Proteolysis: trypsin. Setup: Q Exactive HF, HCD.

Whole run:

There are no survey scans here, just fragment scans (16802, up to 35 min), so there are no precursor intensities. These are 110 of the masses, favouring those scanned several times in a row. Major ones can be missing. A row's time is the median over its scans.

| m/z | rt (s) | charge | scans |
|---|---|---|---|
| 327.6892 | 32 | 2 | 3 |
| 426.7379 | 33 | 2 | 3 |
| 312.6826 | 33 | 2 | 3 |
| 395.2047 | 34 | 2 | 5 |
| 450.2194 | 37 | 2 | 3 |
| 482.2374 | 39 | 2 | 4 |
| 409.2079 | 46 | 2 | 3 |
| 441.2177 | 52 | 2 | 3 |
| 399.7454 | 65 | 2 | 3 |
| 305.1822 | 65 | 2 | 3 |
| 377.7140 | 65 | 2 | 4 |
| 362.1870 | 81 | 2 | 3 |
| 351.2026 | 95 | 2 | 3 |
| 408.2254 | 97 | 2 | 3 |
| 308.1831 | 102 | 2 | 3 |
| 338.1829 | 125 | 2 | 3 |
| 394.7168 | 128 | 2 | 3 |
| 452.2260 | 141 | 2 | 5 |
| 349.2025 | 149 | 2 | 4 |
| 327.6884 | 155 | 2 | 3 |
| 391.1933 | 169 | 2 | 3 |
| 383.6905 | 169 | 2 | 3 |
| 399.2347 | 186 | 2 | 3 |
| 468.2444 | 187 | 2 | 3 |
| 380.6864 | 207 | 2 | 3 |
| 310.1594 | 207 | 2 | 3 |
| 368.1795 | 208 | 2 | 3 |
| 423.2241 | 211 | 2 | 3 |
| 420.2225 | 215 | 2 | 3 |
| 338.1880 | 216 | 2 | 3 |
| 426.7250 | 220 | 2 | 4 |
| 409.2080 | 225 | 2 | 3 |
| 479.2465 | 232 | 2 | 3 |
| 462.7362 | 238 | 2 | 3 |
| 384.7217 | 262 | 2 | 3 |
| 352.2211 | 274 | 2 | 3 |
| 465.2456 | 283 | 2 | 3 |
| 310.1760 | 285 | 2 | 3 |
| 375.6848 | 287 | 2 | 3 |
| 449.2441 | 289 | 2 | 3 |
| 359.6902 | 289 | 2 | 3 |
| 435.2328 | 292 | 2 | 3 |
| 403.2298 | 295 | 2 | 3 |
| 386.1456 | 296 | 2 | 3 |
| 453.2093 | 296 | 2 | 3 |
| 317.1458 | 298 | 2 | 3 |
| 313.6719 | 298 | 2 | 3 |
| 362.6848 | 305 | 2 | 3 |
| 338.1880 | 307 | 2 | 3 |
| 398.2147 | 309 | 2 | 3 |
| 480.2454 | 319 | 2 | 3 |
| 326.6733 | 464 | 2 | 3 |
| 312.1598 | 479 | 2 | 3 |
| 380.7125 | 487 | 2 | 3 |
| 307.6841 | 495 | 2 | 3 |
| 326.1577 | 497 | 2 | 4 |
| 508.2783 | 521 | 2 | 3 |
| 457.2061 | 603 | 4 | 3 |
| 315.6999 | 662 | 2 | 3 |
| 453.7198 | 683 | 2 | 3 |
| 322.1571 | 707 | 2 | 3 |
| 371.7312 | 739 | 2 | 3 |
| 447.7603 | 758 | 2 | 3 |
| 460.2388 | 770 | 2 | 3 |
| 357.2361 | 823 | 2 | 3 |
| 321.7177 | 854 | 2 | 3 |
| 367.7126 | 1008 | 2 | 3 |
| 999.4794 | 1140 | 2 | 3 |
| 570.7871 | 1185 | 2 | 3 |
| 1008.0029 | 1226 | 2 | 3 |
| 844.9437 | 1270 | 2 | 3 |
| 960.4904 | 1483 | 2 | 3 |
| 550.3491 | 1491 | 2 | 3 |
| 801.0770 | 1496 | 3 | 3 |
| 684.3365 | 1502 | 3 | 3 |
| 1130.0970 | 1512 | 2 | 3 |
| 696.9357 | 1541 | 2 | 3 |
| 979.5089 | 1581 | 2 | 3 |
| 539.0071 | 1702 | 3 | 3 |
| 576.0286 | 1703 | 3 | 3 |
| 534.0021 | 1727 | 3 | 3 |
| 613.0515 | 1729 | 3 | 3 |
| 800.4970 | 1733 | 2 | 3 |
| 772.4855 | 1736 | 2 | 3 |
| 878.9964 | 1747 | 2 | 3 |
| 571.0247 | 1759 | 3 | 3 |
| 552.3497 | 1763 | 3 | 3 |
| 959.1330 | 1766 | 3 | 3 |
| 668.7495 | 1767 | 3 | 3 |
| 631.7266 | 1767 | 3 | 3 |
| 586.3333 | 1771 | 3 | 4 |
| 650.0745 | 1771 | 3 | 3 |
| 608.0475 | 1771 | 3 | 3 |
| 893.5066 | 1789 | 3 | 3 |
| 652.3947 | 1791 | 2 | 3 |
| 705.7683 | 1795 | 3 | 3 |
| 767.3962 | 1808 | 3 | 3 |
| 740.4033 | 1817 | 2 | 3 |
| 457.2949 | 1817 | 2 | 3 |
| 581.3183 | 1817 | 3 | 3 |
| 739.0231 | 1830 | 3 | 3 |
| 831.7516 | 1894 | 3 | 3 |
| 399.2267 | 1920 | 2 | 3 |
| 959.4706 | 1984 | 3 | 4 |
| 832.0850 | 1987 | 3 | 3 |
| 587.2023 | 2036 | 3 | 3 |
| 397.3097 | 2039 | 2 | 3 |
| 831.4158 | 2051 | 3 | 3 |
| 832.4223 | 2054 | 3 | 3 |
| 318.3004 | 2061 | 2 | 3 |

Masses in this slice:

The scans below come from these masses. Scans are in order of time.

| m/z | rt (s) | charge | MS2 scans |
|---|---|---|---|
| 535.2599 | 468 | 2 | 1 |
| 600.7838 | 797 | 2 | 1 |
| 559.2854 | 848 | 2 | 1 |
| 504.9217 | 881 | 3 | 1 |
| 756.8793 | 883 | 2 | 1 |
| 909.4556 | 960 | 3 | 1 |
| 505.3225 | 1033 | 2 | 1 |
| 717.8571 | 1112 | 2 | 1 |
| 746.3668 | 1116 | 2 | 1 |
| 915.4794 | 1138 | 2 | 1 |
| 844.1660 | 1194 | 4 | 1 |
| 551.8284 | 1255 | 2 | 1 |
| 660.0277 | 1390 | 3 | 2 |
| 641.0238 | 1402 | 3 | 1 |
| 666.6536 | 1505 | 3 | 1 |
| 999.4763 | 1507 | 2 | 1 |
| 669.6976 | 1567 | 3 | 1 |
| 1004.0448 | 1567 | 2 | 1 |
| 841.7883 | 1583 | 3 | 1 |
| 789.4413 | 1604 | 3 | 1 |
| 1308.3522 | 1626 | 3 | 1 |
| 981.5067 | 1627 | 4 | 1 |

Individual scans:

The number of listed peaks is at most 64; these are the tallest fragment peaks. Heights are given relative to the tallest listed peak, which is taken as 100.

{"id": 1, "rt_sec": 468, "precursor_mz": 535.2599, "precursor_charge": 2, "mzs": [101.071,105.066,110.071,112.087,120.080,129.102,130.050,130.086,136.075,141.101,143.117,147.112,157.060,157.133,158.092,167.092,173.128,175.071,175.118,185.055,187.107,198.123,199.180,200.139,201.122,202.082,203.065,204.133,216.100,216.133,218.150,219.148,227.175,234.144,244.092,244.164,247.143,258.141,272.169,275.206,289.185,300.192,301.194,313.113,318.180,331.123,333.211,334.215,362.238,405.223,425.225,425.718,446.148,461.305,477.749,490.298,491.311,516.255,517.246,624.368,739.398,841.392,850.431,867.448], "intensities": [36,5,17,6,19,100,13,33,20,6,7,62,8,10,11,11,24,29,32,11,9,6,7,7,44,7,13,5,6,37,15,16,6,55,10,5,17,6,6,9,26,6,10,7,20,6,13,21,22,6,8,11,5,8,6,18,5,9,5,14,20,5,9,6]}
What each peak is: 147.112 (y1) | 275.206 (y2) | 362.238 (y3) | 461.305 (y4) | 624.368 (y5) | 739.398 (y6) | 867.448 (y7) | 477.749 (y8^2) | 203.065 (b2) | 331.123 (b3) | 446.148 (b4) | 129.102 (y1-18) | 130.086 (y1-17) | 850.431 (y7-17) | 425.225 (y7-18^2) | 425.718 (y7-17^2) | 185.055 (b2-18) | 313.113 (b3-18) | 175.071 (a2) | 101.071 (Q immonium) | 136.075 (Y immonium)
First choice: DSQDYVSKK (firm)

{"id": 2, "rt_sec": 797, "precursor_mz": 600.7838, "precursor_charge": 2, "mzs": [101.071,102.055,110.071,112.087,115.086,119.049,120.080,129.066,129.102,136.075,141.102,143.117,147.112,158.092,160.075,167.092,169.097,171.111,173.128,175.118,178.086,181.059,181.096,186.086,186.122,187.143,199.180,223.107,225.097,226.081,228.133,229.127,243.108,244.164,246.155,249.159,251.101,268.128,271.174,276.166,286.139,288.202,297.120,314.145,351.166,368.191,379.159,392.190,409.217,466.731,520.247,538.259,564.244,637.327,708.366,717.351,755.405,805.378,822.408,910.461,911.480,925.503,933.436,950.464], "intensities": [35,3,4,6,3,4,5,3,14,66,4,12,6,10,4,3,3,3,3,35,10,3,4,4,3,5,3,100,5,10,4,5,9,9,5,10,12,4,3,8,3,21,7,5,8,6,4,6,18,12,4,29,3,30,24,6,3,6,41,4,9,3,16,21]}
What each peak is: 175.118 (y1) | 246.155 (y2) | 409.217 (y3) | 538.259 (y4) | 637.327 (y5) | 708.366 (y6) | 822.408 (y7) | 950.464 (y8) | 251.101 (b2) | 379.159 (b3) | 564.244 (b5) | 158.092 (y1-17) | 229.127 (y2-17) | 392.190 (y3-17) | 520.247 (y4-18) | 805.378 (y7-17) | 933.436 (y8-17) | 466.731 (y8-18^2) | 223.107 (a2) | 351.166 (a3) | 143.117 (int(AV-28)) | 171.111 (int(AV)) | 186.086 (int(NA)) | 243.108 (int(QN)) | 314.145 (int(QNA)) | 101.071 (Q immonium) | 102.055 (E immonium) | 112.087 (R-17 immonium) | 136.075 (Y immonium)
First choice: SYQNAVEYAR (firm)

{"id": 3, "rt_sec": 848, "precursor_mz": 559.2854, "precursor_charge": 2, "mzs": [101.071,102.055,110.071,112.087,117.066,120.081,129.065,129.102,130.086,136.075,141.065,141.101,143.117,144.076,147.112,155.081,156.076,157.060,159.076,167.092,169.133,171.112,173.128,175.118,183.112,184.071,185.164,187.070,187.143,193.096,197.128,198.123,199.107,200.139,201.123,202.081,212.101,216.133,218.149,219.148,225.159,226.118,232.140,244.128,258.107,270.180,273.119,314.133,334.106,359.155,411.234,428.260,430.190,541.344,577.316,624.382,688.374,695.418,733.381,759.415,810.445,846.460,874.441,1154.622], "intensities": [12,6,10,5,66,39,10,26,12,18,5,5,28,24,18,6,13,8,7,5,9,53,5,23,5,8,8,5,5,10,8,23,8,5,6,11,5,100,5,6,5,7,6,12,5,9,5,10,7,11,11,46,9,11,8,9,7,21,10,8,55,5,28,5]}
What each peak is: 175.118 (y1) | 232.140 (y2) | 428.260 (y4) | 541.344 (y5) | 688.374 (y6) | 759.415 (y7) | 874.441 (y8) | 244.128 (b2) | 359.155 (b3) | 430.190 (b4) | 411.234 (y4-17) | 624.382 (y6-64) | 695.418 (y7-64) | 810.445 (y8-64) | 226.118 (b2-18) | 117.066 (a1) | 216.133 (a2) | 334.106 (int(DAM[+15.9949])) | 112.087 (R-17 immonium)
First choice: [+57.0215]-SVDAM[+15.9949]IPVGR (fair)

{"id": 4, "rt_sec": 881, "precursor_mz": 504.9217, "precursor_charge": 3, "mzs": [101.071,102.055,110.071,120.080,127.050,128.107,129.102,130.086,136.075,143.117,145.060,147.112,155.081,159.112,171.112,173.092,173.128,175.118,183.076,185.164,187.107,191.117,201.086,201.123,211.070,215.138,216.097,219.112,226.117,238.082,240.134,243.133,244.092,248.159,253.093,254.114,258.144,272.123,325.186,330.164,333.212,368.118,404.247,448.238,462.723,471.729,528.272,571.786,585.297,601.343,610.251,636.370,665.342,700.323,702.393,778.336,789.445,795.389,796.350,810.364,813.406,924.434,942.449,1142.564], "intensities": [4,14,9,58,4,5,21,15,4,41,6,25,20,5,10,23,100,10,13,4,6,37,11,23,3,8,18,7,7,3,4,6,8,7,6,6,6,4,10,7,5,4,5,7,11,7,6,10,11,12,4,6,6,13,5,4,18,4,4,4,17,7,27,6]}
What each peak is: 147.112 (y1) | 333.212 (y3) | 448.238 (y4) | 585.297 (y5) | 700.323 (y6) | 813.406 (y7) | 942.449 (y8) | 471.729 (y8^2) | 528.272 (y9^2) | 1142.564 (y10) | 571.786 (y10^2) | 201.086 (b2) | 272.123 (b3) | 129.102 (y1-18) | 130.086 (y1-17) | 795.389 (y7-18) | 924.434 (y8-18) | 462.723 (y8-18^2) | 183.076 (b2-18) | 254.114 (b3-18) | 102.055 (a1) | 173.092 (a2) | 240.134 (int(AVS-18)) | 258.144 (int(AVS)) | 330.164 (int(SIE)) | 368.118 (int(DHD)) | 110.071 (H immonium)
First choice: EAAVSIELDHDSVK (firm)

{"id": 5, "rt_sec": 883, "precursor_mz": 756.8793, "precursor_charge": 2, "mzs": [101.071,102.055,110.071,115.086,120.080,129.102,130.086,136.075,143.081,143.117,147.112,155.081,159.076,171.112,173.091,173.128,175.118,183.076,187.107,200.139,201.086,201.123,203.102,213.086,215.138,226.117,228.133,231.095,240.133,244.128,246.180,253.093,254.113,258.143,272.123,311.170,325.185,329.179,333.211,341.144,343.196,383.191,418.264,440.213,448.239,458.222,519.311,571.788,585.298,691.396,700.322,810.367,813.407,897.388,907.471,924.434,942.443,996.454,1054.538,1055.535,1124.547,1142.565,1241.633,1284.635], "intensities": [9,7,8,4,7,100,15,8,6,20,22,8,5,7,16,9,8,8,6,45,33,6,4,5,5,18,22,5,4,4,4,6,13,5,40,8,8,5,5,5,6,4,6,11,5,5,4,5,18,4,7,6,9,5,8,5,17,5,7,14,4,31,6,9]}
The same neutral mass as scan 4, in a different charge state and at about the same time. Recurring here: scan 4's y3, y4, y5, y6, y7, y8, y10 and y10^2.
What each peak is: 147.112 (y1) | 246.180 (y2) | 333.211 (y3) | 448.239 (y4) | 585.298 (y5) | 700.322 (y6) | 813.407 (y7) | 942.443 (y8) | 1055.535 (y9) | 1142.565 (y10) | 571.788 (y10^2) | 1241.633 (y11) | 201.086 (b2) | 272.123 (b3) | 458.222 (b5) | 129.102 (y1-18) | 130.086 (y1-17) | 924.434 (y8-18) | 1124.547 (y10-18) | 183.076 (b2-18) | 254.113 (b3-18) | 440.213 (b5-18) | 102.055 (a1) | 173.091 (a2) | 244.128 (a3) | 115.086 (int(AA-28)) | 143.081 (int(AA)) | 143.117 (int(AV-28)) | 171.112 (int(AV)) | 173.128 (int(SI-28)) | 187.107 (int(VS)) | 201.123 (int(SI)) | 240.133 (int(AVS-18)) | 253.093 (int(DH)) | 258.143 (int(AVS)) | 329.179 (int(AAVS)) | 110.071 (H immonium)
First choice: EAAVSIELDHDSVK (firm)

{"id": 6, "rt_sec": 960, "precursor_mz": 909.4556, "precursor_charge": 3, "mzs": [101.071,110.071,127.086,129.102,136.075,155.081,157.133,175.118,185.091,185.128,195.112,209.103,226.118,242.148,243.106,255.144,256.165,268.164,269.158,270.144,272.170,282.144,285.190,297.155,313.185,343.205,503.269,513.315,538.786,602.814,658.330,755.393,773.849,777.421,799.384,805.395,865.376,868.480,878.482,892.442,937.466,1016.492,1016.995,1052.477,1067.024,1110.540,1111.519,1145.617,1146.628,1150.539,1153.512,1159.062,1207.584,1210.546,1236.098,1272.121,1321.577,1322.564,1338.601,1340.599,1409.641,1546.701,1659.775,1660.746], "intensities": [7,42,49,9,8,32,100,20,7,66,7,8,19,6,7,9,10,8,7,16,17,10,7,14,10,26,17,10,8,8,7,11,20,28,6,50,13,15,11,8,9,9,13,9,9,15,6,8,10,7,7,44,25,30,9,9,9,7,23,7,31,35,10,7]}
What each peak is: 175.118 (y1) | 272.170 (y2) | 343.205 (y3) | 513.315 (y5) | 777.421 (y7) | 892.442 (y8) | 1052.477 (y9) | 1210.546 (y11) | 1338.601 (y12) | 1409.641 (y13) | 1546.701 (y14) | 773.849 (y14^2) | 1659.775 (y15) | 937.466 (y17^2) | 1016.492 (y19^2) | 1067.024 (y20^2) | 1110.540 (y21^2) | 1159.062 (y22^2) | 1207.584 (y23^2) | 1236.098 (y24^2) | 185.128 (b2) | 256.165 (b3) | 313.185 (b4) | 255.144 (y2-17) | 1321.577 (y12-17) | 1150.539 (y22-17^2) | 1016.995 (b21-18^2) | 157.133 (a2) | 285.190 (a4) | 127.086 (int(GP-28)) | 155.081 (int(GP)) | 185.091 (int(PS)) | 195.112 (int(PP)) | 209.103 (int(HA)) | 226.118 (int(AGP)) | 242.148 (int(IAG)) | 268.164 (int(VAP)) | 282.144 (int(PPS)) | 101.071 (Q immonium) | 110.071 (H immonium) | 136.075 (Y immonium)
First choice: AIAGPPSTSATLIHAQGTC[+57.0215]DTYAVAPR (good)

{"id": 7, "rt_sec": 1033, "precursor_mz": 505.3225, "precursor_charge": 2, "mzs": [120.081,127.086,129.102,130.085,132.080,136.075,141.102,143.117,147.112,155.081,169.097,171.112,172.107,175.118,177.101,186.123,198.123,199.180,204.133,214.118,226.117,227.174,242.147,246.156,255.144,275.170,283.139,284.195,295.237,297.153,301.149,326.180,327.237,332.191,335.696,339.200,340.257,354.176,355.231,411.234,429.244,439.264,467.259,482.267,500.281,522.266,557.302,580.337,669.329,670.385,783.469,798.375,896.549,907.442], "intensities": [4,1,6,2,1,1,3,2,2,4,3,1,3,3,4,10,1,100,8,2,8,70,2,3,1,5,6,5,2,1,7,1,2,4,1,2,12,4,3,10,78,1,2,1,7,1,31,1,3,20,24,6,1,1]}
What each peak is: 147.112 (y1) | 204.133 (y2) | 275.170 (y3) | 332.191 (y4) | 429.244 (y5) | 500.281 (y6) | 557.302 (y7) | 670.385 (y8) | 335.696 (y8^2) | 783.469 (y9) | 896.549 (y10) | 227.174 (b2) | 340.257 (b3) | 129.102 (y1-18) | 130.085 (y1-17) | 186.123 (y2-18) | 199.180 (a2) | 127.086 (int(PG-28)) | 141.102 (int(AP-28)) | 143.117 (int(LG-28)) | 155.081 (int(PG)) | 169.097 (int(AP)) | 171.112 (int(LG)) | 226.117 (int(GAP)) | 242.147 (int(LGA)) | 283.139 (int(GAPG)) | 284.195 (int(LLG)) | 297.153 (int(APGA)) | 339.200 (int(LGAP)) | 355.231 (int(LLGA))
First choice: IILLGAPGAGK (firm)

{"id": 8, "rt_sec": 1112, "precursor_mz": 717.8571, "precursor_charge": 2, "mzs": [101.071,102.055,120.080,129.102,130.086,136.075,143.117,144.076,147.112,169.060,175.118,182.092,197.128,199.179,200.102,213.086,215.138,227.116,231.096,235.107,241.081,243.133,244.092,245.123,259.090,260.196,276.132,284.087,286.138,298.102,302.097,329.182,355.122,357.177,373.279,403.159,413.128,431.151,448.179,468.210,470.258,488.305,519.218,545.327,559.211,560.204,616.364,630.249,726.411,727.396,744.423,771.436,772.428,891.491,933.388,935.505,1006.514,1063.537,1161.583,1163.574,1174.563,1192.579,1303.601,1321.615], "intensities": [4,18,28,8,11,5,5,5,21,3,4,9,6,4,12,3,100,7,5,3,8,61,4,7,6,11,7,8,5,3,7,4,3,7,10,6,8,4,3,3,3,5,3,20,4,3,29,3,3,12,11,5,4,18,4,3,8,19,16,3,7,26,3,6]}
What each peak is: 147.112 (y1) | 260.196 (y2) | 373.279 (y3) | 488.305 (y4) | 545.327 (y5) | 616.364 (y6) | 744.423 (y7) | 891.491 (y8) | 1006.514 (y9) | 1063.537 (y10) | 1192.579 (y11) | 1321.615 (y12) | 243.133 (b2) | 129.102 (y1-18) | 130.086 (y1-17) | 726.411 (y7-18) | 727.396 (y7-17) | 1174.563 (y11-18) | 1303.601 (y12-18) | 215.138 (a2) | 200.102 (int(QA)) | 231.096 (int(EE-28)) | 241.081 (int(EE-18)) | 244.092 (int(AGD)) | 259.090 (int(EE)) | 276.132 (int(FQ)) | 284.087 (int(EGD-18)) | 286.138 (int(GDL)) | 302.097 (int(EGD)) | 357.177 (int(AGDL)) | 448.179 (int(GDFQ)) | 101.071 (Q immonium) | 102.055 (E immonium) | 120.080 (F immonium)
First choice: LEEGDFQAGDLIK (firm)

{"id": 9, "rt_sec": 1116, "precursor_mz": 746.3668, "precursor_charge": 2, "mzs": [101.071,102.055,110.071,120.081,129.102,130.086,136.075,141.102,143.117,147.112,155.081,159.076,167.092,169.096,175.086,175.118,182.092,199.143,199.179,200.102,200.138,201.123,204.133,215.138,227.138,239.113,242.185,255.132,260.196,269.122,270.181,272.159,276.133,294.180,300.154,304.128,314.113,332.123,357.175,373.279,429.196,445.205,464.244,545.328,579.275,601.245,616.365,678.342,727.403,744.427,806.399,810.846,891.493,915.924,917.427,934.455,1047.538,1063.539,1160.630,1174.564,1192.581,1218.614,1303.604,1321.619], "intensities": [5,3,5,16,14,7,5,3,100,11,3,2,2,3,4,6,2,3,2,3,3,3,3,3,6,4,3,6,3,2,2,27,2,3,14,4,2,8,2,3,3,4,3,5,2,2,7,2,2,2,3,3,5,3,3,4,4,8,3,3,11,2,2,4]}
Relative to scan 8, this peptide measures about 57.02 Da heavier. Recurring here: scan 8's y3, y5, y6, y7, y8, y10, y11 and y12. Moved by the same mass: scan 8's b2 to 300.154.
What each peak is: 147.112 (y1) | 260.196 (y2) | 373.279 (y3) | 545.328 (y5) | 616.365 (y6) | 744.427 (y7) | 891.493 (y8) | 1063.539 (y10) | 1192.581 (y11) | 1321.619 (y12) | 300.154 (b2) | 429.196 (b3) | 601.245 (b5) | 129.102 (y1-18) | 130.086 (y1-17) | 242.185 (y2-18) | 727.403 (y7-17) | 1174.564 (y11-18) | 1303.604 (y12-18) | 143.117 (a1) | 272.159 (a2) | 200.102 (int(QA)) | 276.133 (int(FQ)) | 357.175 (int(AGDL)) | 101.071 (Q immonium) | 102.055 (E immonium) | 120.081 (F immonium)
First choice: [+57.0215]-LEEGDFQAGDLIK (good)

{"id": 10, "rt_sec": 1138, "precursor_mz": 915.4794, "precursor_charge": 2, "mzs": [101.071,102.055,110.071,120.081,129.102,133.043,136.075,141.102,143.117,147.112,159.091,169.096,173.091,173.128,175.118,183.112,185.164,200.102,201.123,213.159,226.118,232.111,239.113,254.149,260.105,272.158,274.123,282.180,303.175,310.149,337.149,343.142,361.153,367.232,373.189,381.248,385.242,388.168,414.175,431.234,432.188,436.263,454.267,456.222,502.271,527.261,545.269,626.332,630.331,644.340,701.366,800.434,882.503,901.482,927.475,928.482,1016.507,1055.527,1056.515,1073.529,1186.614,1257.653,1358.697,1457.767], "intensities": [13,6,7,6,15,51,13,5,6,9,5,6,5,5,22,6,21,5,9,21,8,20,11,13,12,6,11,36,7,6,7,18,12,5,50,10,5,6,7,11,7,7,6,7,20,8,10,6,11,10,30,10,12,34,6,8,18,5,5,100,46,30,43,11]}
What each peak is: 175.118 (y1) | 303.175 (y2) | 431.234 (y3) | 502.271 (y4) | 630.331 (y5) | 701.366 (y6) | 800.434 (y7) | 901.482 (y8) | 1016.507 (y9) | 1073.529 (y10) | 1186.614 (y11) | 1257.653 (y12) | 1358.697 (y13) | 1457.767 (y14) | 213.159 (b2) | 373.189 (b3) | 644.340 (b6) | 1055.527 (y10-18) | 626.332 (b6-18) | 185.164 (a2) | 173.091 (int(TA)) | 173.128 (int(VT-28)) | 183.112 (int(VT-18)) | 200.102 (int(AQ)) | 201.123 (int(VT)) | 232.111 (int(C[+57.0215]V-28)) | 254.149 (int(VTA-18)) | 260.105 (int(C[+57.0215]V)) | 272.158 (int(VTA)) | 274.123 (int(LC[+57.0215])) | 343.142 (int(C[+57.0215]VT-18)) | 361.153 (int(C[+57.0215]VT)) | 385.242 (int(VTAL)) | 432.188 (int(C[+57.0215]VTA)) | 101.071 (Q immonium) | 133.043 (C(cam) immonium)
First choice: VLC[+57.0215]VTALGDTVAQAQQR (fair); alternatively VLC[+57.0215]VTALGESVAQAQQR (speculative)

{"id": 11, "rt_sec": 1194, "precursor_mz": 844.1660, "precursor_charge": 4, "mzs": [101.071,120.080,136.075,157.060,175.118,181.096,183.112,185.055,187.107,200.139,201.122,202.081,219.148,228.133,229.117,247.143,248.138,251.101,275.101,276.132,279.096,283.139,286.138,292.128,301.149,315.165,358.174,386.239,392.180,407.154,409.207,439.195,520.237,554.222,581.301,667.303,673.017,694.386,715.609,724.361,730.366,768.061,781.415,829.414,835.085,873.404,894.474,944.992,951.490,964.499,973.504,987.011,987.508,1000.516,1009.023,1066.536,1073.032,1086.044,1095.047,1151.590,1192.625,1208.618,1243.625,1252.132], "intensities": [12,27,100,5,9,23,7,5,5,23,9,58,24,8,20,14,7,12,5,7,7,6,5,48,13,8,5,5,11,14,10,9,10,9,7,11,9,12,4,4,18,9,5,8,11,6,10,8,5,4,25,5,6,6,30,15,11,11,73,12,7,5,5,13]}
What each peak is: nothing assigned
First choice: unidentified

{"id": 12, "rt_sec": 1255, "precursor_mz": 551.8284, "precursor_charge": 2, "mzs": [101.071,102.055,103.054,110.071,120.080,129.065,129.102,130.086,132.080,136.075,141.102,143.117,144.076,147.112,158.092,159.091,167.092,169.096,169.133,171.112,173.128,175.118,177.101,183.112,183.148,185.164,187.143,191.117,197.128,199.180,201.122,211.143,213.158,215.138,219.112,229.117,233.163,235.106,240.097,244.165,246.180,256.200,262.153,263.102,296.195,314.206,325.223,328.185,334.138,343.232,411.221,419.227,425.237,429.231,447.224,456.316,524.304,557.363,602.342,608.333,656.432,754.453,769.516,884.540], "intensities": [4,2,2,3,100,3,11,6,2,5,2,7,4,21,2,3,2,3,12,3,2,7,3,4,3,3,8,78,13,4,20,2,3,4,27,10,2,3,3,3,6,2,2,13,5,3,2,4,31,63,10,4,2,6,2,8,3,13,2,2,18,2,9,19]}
What each peak is: 147.112 (y1) | 246.180 (y2) | 343.232 (y3) | 456.316 (y4) | 557.363 (y5) | 656.432 (y6) | 769.516 (y7) | 884.540 (y8) | 219.112 (b2) | 334.138 (b3) | 447.224 (b4) | 129.102 (y1-18) | 130.086 (y1-17) | 325.223 (y3-18) | 191.117 (a2) | 419.227 (a4) | 169.133 (int(PV-28)) | 173.128 (int(VT-28)) | 183.112 (int(VT-18)) | 183.148 (int(LP-28)) | 185.164 (int(IV-28)) | 187.143 (int(TL-28)) | 197.128 (int(PV)) | 201.122 (int(VT)) | 211.143 (int(LP)) | 213.158 (int(IV)) | 215.138 (int(TL)) | 229.117 (int(DI)) | 235.106 (int(FD-28)) | 263.102 (int(FD)) | 296.195 (int(IVT-18)) | 314.206 (int(IVT)) | 328.185 (int(DIV)) | 429.231 (int(DIVT)) | 120.080 (F immonium)
First choice: AFDIVTLPVK (firm)

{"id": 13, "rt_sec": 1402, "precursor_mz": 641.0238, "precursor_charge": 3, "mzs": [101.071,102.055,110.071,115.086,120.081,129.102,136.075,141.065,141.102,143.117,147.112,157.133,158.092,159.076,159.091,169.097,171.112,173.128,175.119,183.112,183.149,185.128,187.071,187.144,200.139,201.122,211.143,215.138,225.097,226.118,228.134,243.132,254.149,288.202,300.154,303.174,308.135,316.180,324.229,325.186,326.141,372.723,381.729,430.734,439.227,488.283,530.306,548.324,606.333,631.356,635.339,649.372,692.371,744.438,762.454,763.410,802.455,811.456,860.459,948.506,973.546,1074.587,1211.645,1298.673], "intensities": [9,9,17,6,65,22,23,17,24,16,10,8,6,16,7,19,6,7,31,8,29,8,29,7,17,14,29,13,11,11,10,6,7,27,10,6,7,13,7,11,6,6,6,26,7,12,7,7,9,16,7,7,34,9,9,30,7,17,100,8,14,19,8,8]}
What each peak is: 175.119 (y1) | 288.202 (y2) | 488.283 (y4) | 635.339 (y5) | 692.371 (y6) | 763.410 (y7) | 860.459 (y8) | 430.734 (y8^2) | 973.546 (y9) | 1074.587 (y10) | 1211.645 (y11) | 606.333 (y11^2) | 1298.673 (y12) | 811.456 (y15^2) | 187.071 (b2) | 300.154 (b3) | 948.506 (b9) | 158.092 (y1-17) | 802.455 (y15-18^2) | 159.076 (a2) | 141.102 (int(PA-28)) | 169.097 (int(PA)) | 173.128 (int(LS-28)) | 183.112 (int(LS-18)) | 183.149 (int(LP-28)) | 187.144 (int(TL-28)) | 201.122 (int(LS)) | 211.143 (int(LP)) | 215.138 (int(TL)) | 225.097 (int(SH)) | 226.118 (int(PAG)) | 243.132 (int(EL)) | 324.229 (int(LPL)) | 439.227 (int(LSHT)) | 102.055 (E immonium) | 110.071 (H immonium) | 120.081 (F immonium)
First choice: ADLPLLSHTLPAGFAELR (firm)

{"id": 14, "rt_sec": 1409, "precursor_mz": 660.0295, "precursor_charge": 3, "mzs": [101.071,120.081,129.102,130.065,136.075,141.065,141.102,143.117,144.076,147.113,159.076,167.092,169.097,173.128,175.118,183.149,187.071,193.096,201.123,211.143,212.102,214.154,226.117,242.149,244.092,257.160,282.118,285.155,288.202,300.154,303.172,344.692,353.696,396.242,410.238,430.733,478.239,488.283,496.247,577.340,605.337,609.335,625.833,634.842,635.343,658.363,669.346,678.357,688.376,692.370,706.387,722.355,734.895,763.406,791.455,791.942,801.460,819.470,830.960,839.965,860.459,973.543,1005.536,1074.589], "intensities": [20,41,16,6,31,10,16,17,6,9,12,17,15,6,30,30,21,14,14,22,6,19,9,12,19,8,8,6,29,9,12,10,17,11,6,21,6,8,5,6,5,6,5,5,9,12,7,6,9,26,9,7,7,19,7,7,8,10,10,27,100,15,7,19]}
Compared with scan 13, the neutral mass is about 57.02 Da heavier. Recurring here: that scan's y4, y5, y6, y7, y8, y8^2, y9 and y10. Shifted by that mass, divided by the ion's charge: scan 13's b9 to 1005.536, y11^2 to 634.842, y15^2 to 839.965.
What each peak is: 175.118 (y1) | 288.202 (y2) | 488.283 (y4) | 635.343 (y5) | 692.370 (y6) | 763.406 (y7) | 860.459 (y8) | 430.733 (y8^2) | 973.543 (y9) | 1074.589 (y10) | 634.842 (y11^2) | 678.357 (y12^2) | 734.895 (y13^2) | 839.965 (y15^2) | 187.071 (b2) | 300.154 (b3) | 1005.536 (b9) | 625.833 (y11-18^2) | 669.346 (y12-18^2) | 830.960 (y15-18^2) | 159.076 (a2) | 141.102 (int(PA-28)) | 169.097 (int(PA)) | 173.128 (int(LS-28)) | 183.149 (int(LP-28)) | 201.123 (int(LS)) | 211.143 (int(LP)) | 226.117 (int(PAG)) | 282.118 (int(SH[+57.0215])) | 496.247 (int(LSH[+57.0215]T)) | 605.337 (int(PLLSH[+57.0215])) | 706.387 (int(PLLSH[+57.0215]T)) | 120.081 (F immonium)
First choice: ADLPLLSH[+57.0215]TLPAGFAELR (fair)

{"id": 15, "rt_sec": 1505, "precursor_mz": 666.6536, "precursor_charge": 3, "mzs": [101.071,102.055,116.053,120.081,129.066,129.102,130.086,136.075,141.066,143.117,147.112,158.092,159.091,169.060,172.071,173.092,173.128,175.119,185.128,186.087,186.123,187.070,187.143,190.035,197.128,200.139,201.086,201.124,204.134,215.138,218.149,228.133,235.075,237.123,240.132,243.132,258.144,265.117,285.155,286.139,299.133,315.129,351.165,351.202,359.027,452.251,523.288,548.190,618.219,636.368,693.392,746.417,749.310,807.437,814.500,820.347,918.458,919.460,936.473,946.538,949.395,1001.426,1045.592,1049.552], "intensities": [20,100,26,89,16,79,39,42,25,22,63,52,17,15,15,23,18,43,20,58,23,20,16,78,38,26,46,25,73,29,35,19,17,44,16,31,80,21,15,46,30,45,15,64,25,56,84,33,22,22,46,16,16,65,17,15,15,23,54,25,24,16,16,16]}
What each peak is: 147.112 (y1) | 204.134 (y2) | 351.202 (y3) | 452.251 (y4) | 523.288 (y5) | 636.368 (y6) | 693.392 (y7) | 807.437 (y8) | 936.473 (y9) | 1049.552 (y10) | 186.087 (b2) | 315.129 (b3) | 749.310 (b7) | 820.347 (b8) | 949.395 (b9) | 129.102 (y1-18) | 130.086 (y1-17) | 186.123 (y2-18) | 918.458 (y9-18) | 919.460 (y9-17) | 169.060 (b2-17) | 618.219 (b6-18) | 158.092 (a2) | 172.071 (int(NG)) | 173.092 (int(AT)) | 173.128 (int(SL-28)) | 185.128 (int(LA)) | 201.086 (int(AE)) | 201.124 (int(SL)) | 215.138 (int(EI-28)) | 235.075 (int(SM[+15.9949])) | 243.132 (int(EI)) | 285.155 (int(NGI)) | 102.055 (E immonium) | 120.081 (F immonium)
First choice: NAESM[+15.9949]SLAEIENGIATFGK (firm)

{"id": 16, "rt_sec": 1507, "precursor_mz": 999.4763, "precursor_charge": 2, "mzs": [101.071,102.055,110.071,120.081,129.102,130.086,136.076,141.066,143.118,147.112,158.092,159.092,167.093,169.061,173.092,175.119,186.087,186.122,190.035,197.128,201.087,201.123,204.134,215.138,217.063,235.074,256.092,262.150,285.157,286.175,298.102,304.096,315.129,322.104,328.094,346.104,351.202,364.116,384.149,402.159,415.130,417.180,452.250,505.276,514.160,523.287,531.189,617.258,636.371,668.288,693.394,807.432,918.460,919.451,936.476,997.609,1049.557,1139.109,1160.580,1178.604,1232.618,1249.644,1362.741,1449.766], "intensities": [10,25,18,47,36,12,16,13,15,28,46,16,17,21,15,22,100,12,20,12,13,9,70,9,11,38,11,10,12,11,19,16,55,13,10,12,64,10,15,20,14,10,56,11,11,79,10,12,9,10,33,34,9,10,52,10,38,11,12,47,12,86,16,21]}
The same neutral mass as scan 15, at another charge and at about the same time. The peaks in common include that scan's y3, y4, y5, y6, y7, y8, y9 and y10.
What each peak is: 147.112 (y1) | 204.134 (y2) | 351.202 (y3) | 452.250 (y4) | 523.287 (y5) | 636.371 (y6) | 693.394 (y7) | 807.432 (y8) | 936.476 (y9) | 1049.557 (y10) | 1178.604 (y11) | 1249.644 (y12) | 1362.741 (y13) | 1449.766 (y14) | 186.087 (b2) | 315.129 (b3) | 402.159 (b4) | 129.102 (y1-18) | 130.086 (y1-17) | 186.122 (y2-18) | 505.276 (y5-18) | 918.460 (y9-18) | 919.451 (y9-17) | 1160.580 (y11-18) | 1232.618 (y12-17) | 169.061 (b2-17) | 298.102 (b3-17) | 384.149 (b4-18) | 531.189 (b5-18) | 158.092 (a2) | 173.092 (int(AT)) | 201.087 (int(AE)) | 201.123 (int(SL)) | 217.063 (int(SM[+15.9949]-18)) | 235.074 (int(SM[+15.9949])) | 285.157 (int(NGI)) | 286.175 (int(IAT)) | 304.096 (int(SM[+15.9949]S-18)) | 322.104 (int(SM[+15.9949]S)) | 346.104 (int(ESM[+15.9949]-18)) | 364.116 (int(ESM[+15.9949])) | 102.055 (E immonium) | 120.081 (F immonium)
First choice: NAESM[+15.9949]SLAEIENGIATFGK (firm)

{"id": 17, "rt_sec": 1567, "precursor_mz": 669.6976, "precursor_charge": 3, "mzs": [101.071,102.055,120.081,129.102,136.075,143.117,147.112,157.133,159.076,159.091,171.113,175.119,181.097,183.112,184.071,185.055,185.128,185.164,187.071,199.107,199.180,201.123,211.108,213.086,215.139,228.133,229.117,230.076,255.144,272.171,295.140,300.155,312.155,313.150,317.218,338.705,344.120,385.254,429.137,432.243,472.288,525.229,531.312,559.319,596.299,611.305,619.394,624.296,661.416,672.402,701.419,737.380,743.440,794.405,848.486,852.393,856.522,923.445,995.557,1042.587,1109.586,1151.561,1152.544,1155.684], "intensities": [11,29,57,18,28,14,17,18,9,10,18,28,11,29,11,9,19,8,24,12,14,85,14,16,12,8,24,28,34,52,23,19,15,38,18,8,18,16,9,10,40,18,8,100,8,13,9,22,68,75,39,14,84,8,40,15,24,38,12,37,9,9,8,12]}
What each peak is: 175.119 (y1) | 272.171 (y2) | 385.254 (y3) | 472.288 (y4) | 559.319 (y5) | 672.402 (y6) | 743.440 (y7) | 856.522 (y8) | 1042.587 (y10) | 229.117 (b2) | 1151.561 (b11) | 255.144 (y2-17) | 228.133 (y4-17^2) | 211.108 (b2-18) | 102.055 (a1) | 201.123 (a2) | 143.117 (int(LG-28)) | 157.133 (int(IA-28)) | 159.076 (int(GE-28)) | 171.113 (int(LG)) | 181.097 (int(PT-18)) | 185.128 (int(IA)) | 187.071 (int(GE)) | 199.107 (int(PT)) | 213.086 (int(PD)) | 295.140 (int(PTN-18)) | 300.155 (int(LGE)) | 312.155 (int(PDV)) | 313.150 (int(PTN)) | 525.229 (int(PTNPD)) | 611.305 (int(PDVLGE)) | 624.296 (int(PTNPDV))
First choice: EVPTNPDVLGEIALSSLPR (firm)

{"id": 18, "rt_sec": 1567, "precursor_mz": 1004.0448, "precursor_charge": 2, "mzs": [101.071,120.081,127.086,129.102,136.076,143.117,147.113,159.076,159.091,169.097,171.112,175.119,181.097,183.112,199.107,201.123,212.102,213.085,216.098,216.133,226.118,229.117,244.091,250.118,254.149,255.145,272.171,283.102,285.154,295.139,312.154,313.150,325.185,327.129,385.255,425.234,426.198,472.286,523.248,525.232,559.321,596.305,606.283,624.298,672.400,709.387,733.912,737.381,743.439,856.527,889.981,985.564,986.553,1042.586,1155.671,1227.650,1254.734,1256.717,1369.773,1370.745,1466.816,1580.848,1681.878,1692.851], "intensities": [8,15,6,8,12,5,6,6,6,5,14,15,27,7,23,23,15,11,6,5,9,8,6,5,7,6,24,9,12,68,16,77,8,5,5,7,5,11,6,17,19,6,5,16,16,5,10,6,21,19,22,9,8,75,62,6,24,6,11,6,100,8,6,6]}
The same neutral mass as scan 17, at another charge and at about the same time. Shared peaks include scan 17's y2, y3, y4, y5, y6, y7, y8 and y10.
What each peak is: 175.119 (y1) | 272.171 (y2) | 385.255 (y3) | 472.286 (y4) | 559.321 (y5) | 672.400 (y6) | 743.439 (y7) | 856.527 (y8) | 985.564 (y9) | 1042.586 (y10) | 1155.671 (y11) | 1254.734 (y12) | 1369.773 (y13) | 1466.816 (y14) | 733.912 (y14^2) | 1580.848 (y15) | 889.981 (y17^2) | 229.117 (b2) | 255.145 (y2-17) | 523.248 (b5-18) | 201.123 (a2) | 143.117 (int(LG-28)) | 171.112 (int(LG)) | 181.097 (int(PT-18)) | 199.107 (int(PT)) | 212.102 (int(NP)) | 213.085 (int(PD)) | 216.098 (int(TN)) | 295.139 (int(PTN-18)) | 312.154 (int(PDV)) | 313.150 (int(PTN)) | 327.129 (int(NPD)) | 426.198 (int(NPDV)) | 525.232 (int(PTNPD)) | 624.298 (int(PTNPDV))
First choice: EVPTNPDVLGEIALSSLPR (good)

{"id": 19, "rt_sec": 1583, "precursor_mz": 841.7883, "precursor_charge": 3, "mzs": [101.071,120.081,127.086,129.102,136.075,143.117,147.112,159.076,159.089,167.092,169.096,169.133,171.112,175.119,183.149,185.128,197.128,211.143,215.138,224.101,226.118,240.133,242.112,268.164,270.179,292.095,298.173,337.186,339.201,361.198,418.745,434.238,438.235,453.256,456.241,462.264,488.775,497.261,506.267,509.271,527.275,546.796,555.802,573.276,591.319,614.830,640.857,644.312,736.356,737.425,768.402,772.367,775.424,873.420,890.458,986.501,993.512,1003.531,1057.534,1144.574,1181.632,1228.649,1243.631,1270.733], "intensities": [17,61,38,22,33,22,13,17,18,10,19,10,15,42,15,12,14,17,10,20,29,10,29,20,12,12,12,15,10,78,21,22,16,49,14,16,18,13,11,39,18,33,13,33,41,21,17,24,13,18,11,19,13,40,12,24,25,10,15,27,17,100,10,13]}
What each peak is: 175.119 (y1) | 361.198 (y2) | 573.276 (y4) | 644.312 (y5) | 772.367 (y6) | 873.420 (y7) | 986.501 (y8) | 1057.534 (y9) | 1144.574 (y10) | 1243.631 (y11) | 197.128 (b2) | 268.164 (b3) | 768.402 (b8) | 1181.632 (b13) | 993.512 (b11-18) | 169.133 (a2) | 270.179 (int(VAV)) | 101.071 (Q immonium) | 159.089 (W immonium)
First choice: VPAVLAC[+57.0215]GVGSVAVVSAITQAPDWR (good)

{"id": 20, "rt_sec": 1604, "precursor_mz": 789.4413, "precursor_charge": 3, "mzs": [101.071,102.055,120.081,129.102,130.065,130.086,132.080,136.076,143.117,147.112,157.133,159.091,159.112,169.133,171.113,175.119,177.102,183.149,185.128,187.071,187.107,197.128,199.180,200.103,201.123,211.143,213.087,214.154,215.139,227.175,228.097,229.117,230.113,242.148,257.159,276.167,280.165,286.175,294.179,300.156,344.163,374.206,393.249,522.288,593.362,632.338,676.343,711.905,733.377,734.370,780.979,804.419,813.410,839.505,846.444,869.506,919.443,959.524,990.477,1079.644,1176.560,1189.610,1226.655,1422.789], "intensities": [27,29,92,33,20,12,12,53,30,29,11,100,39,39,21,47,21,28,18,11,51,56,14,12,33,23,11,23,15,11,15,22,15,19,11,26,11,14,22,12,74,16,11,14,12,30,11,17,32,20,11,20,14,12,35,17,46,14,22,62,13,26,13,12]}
What each peak is: 147.112 (y1) | 294.179 (y2) | 393.249 (y3) | 197.128 (y3^2) | 593.362 (y5) | 869.506 (y7) | 1079.644 (y9) | 1422.789 (y12) | 711.905 (y12^2) | 187.107 (b2) | 286.175 (b3) | 129.102 (y1-18) | 130.086 (y1-17) | 276.167 (y2-18) | 813.410 (b9-18) | 159.112 (a2) | 344.163 (int(PVM[+15.9949])) | 374.206 (int(PLY)) | 101.071 (Q immonium) | 120.081 (F immonium) | 136.076 (Y immonium)
First choice: SVVTQASSAIPVM[+15.9949]PLYISIVFK (good)

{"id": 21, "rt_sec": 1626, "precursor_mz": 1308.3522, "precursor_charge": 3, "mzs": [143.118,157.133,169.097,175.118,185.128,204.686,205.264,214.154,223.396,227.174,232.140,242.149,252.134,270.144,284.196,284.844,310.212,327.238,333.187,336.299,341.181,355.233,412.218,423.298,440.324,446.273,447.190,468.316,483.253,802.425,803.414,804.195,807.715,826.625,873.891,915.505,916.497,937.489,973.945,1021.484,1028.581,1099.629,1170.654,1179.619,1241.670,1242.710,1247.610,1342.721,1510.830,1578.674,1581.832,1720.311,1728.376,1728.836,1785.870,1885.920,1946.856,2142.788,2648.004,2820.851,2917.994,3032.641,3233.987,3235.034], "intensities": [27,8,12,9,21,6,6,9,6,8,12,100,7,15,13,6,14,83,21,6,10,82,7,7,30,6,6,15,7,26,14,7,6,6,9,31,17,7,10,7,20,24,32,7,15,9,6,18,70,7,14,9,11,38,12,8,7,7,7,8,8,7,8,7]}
What each peak is: 175.118 (y1) | 232.140 (y2) | 333.187 (y3) | 446.273 (y4) | 802.425 (y7) | 915.505 (y8) | 1028.581 (y9) | 1099.629 (y10) | 1170.654 (y11) | 1510.830 (y15) | 1728.376 (y32^2) | 185.128 (b2) | 242.149 (b3) | 355.233 (b4) | 468.316 (b5) | 157.133 (a2) | 214.154 (a3) | 327.238 (a4) | 440.324 (a5) | 169.097 (int(AP)) | 227.174 (int(IL)) | 252.134 (int(PAT-18)) | 270.144 (int(PAT)) | 284.196 (int(GIL)) | 341.181 (int(APAT)) | 412.218 (int(PATAA)) | 447.190 (int(PDSF)) | 483.253 (int(PATAAA))
First choice: LAGILPDSFYQQATHEISLEQAPATAAALLNNQITGR (good)

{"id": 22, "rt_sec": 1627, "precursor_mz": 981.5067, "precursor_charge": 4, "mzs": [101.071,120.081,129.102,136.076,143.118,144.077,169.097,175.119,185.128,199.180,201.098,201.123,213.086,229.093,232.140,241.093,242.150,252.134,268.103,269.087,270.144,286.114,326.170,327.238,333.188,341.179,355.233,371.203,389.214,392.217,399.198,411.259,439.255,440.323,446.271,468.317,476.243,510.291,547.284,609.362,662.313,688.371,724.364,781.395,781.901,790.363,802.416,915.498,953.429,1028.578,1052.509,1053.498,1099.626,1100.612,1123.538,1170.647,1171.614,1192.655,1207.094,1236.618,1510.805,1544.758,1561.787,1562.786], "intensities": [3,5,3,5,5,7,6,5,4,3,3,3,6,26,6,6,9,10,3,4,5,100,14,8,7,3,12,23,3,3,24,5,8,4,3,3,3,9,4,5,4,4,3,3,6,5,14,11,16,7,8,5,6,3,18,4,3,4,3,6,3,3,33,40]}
The same neutral mass as scan 21, in a different charge state and at about the same time. Shared peaks include scan 21's y2, y3, y4, y7, y8, y9, y10 and y11.
What each peak is: 175.119 (y1) | 232.140 (y2) | 333.188 (y3) | 446.271 (y4) | 688.371 (y6) | 802.416 (y7) | 915.498 (y8) | 1028.578 (y9) | 1099.626 (y10) | 1170.647 (y11) | 185.128 (b2) | 242.150 (b3) | 355.233 (b4) | 468.317 (b5) | 1207.094 (b22^2) | 327.238 (a4) | 440.323 (a5) | 101.071 (Q immonium) | 120.081 (F immonium) | 136.076 (Y immonium)
First choice: LAGILPDSFYQQATHEISLEQAPATAAALLNNQITGR (good)

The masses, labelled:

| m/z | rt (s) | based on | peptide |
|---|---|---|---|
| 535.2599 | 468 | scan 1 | DSQDYVSKK |
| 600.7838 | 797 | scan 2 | SYQNAVEYAR |
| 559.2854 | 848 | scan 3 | [+57.0215]-SVDAM[+15.9949]IPVGR (uncertain) |
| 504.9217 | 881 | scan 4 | EAAVSIELDHDSVK |
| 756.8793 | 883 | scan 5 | EAAVSIELDHDSVK |
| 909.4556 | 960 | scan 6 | AIAGPPSTSATLIHAQGTC[+57.0215]DTYAVAPR |
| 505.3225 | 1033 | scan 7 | IILLGAPGAGK |
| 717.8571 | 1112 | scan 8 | LEEGDFQAGDLIK |
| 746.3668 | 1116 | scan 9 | [+57.0215]-LEEGDFQAGDLIK |
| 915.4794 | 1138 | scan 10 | VLC[+57.0215]VTALGDTVAQAQQR (uncertain) |
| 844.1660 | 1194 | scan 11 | no label |
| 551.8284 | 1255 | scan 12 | AFDIVTLPVK |
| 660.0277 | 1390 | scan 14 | ADLPLLSH[+57.0215]TLPAGFAELR (uncertain) |
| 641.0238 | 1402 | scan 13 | ADLPLLSHTLPAGFAELR |
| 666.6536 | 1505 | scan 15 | NAESM[+15.9949]SLAEIENGIATFGK |
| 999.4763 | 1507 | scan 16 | NAESM[+15.9949]SLAEIENGIATFGK |
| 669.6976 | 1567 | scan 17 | EVPTNPDVLGEIALSSLPR |
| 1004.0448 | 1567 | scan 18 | EVPTNPDVLGEIALSSLPR |
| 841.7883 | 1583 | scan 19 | VPAVLAC[+57.0215]GVGSVAVVSAITQAPDWR |
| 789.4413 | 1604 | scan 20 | SVVTQASSAIPVM[+15.9949]PLYISIVFK |
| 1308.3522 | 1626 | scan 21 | LAGILPDSFYQQATHEISLEQAPATAAALLNNQITGR |
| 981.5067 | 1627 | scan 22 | LAGILPDSFYQQATHEISLEQAPATAAALLNNQITGR |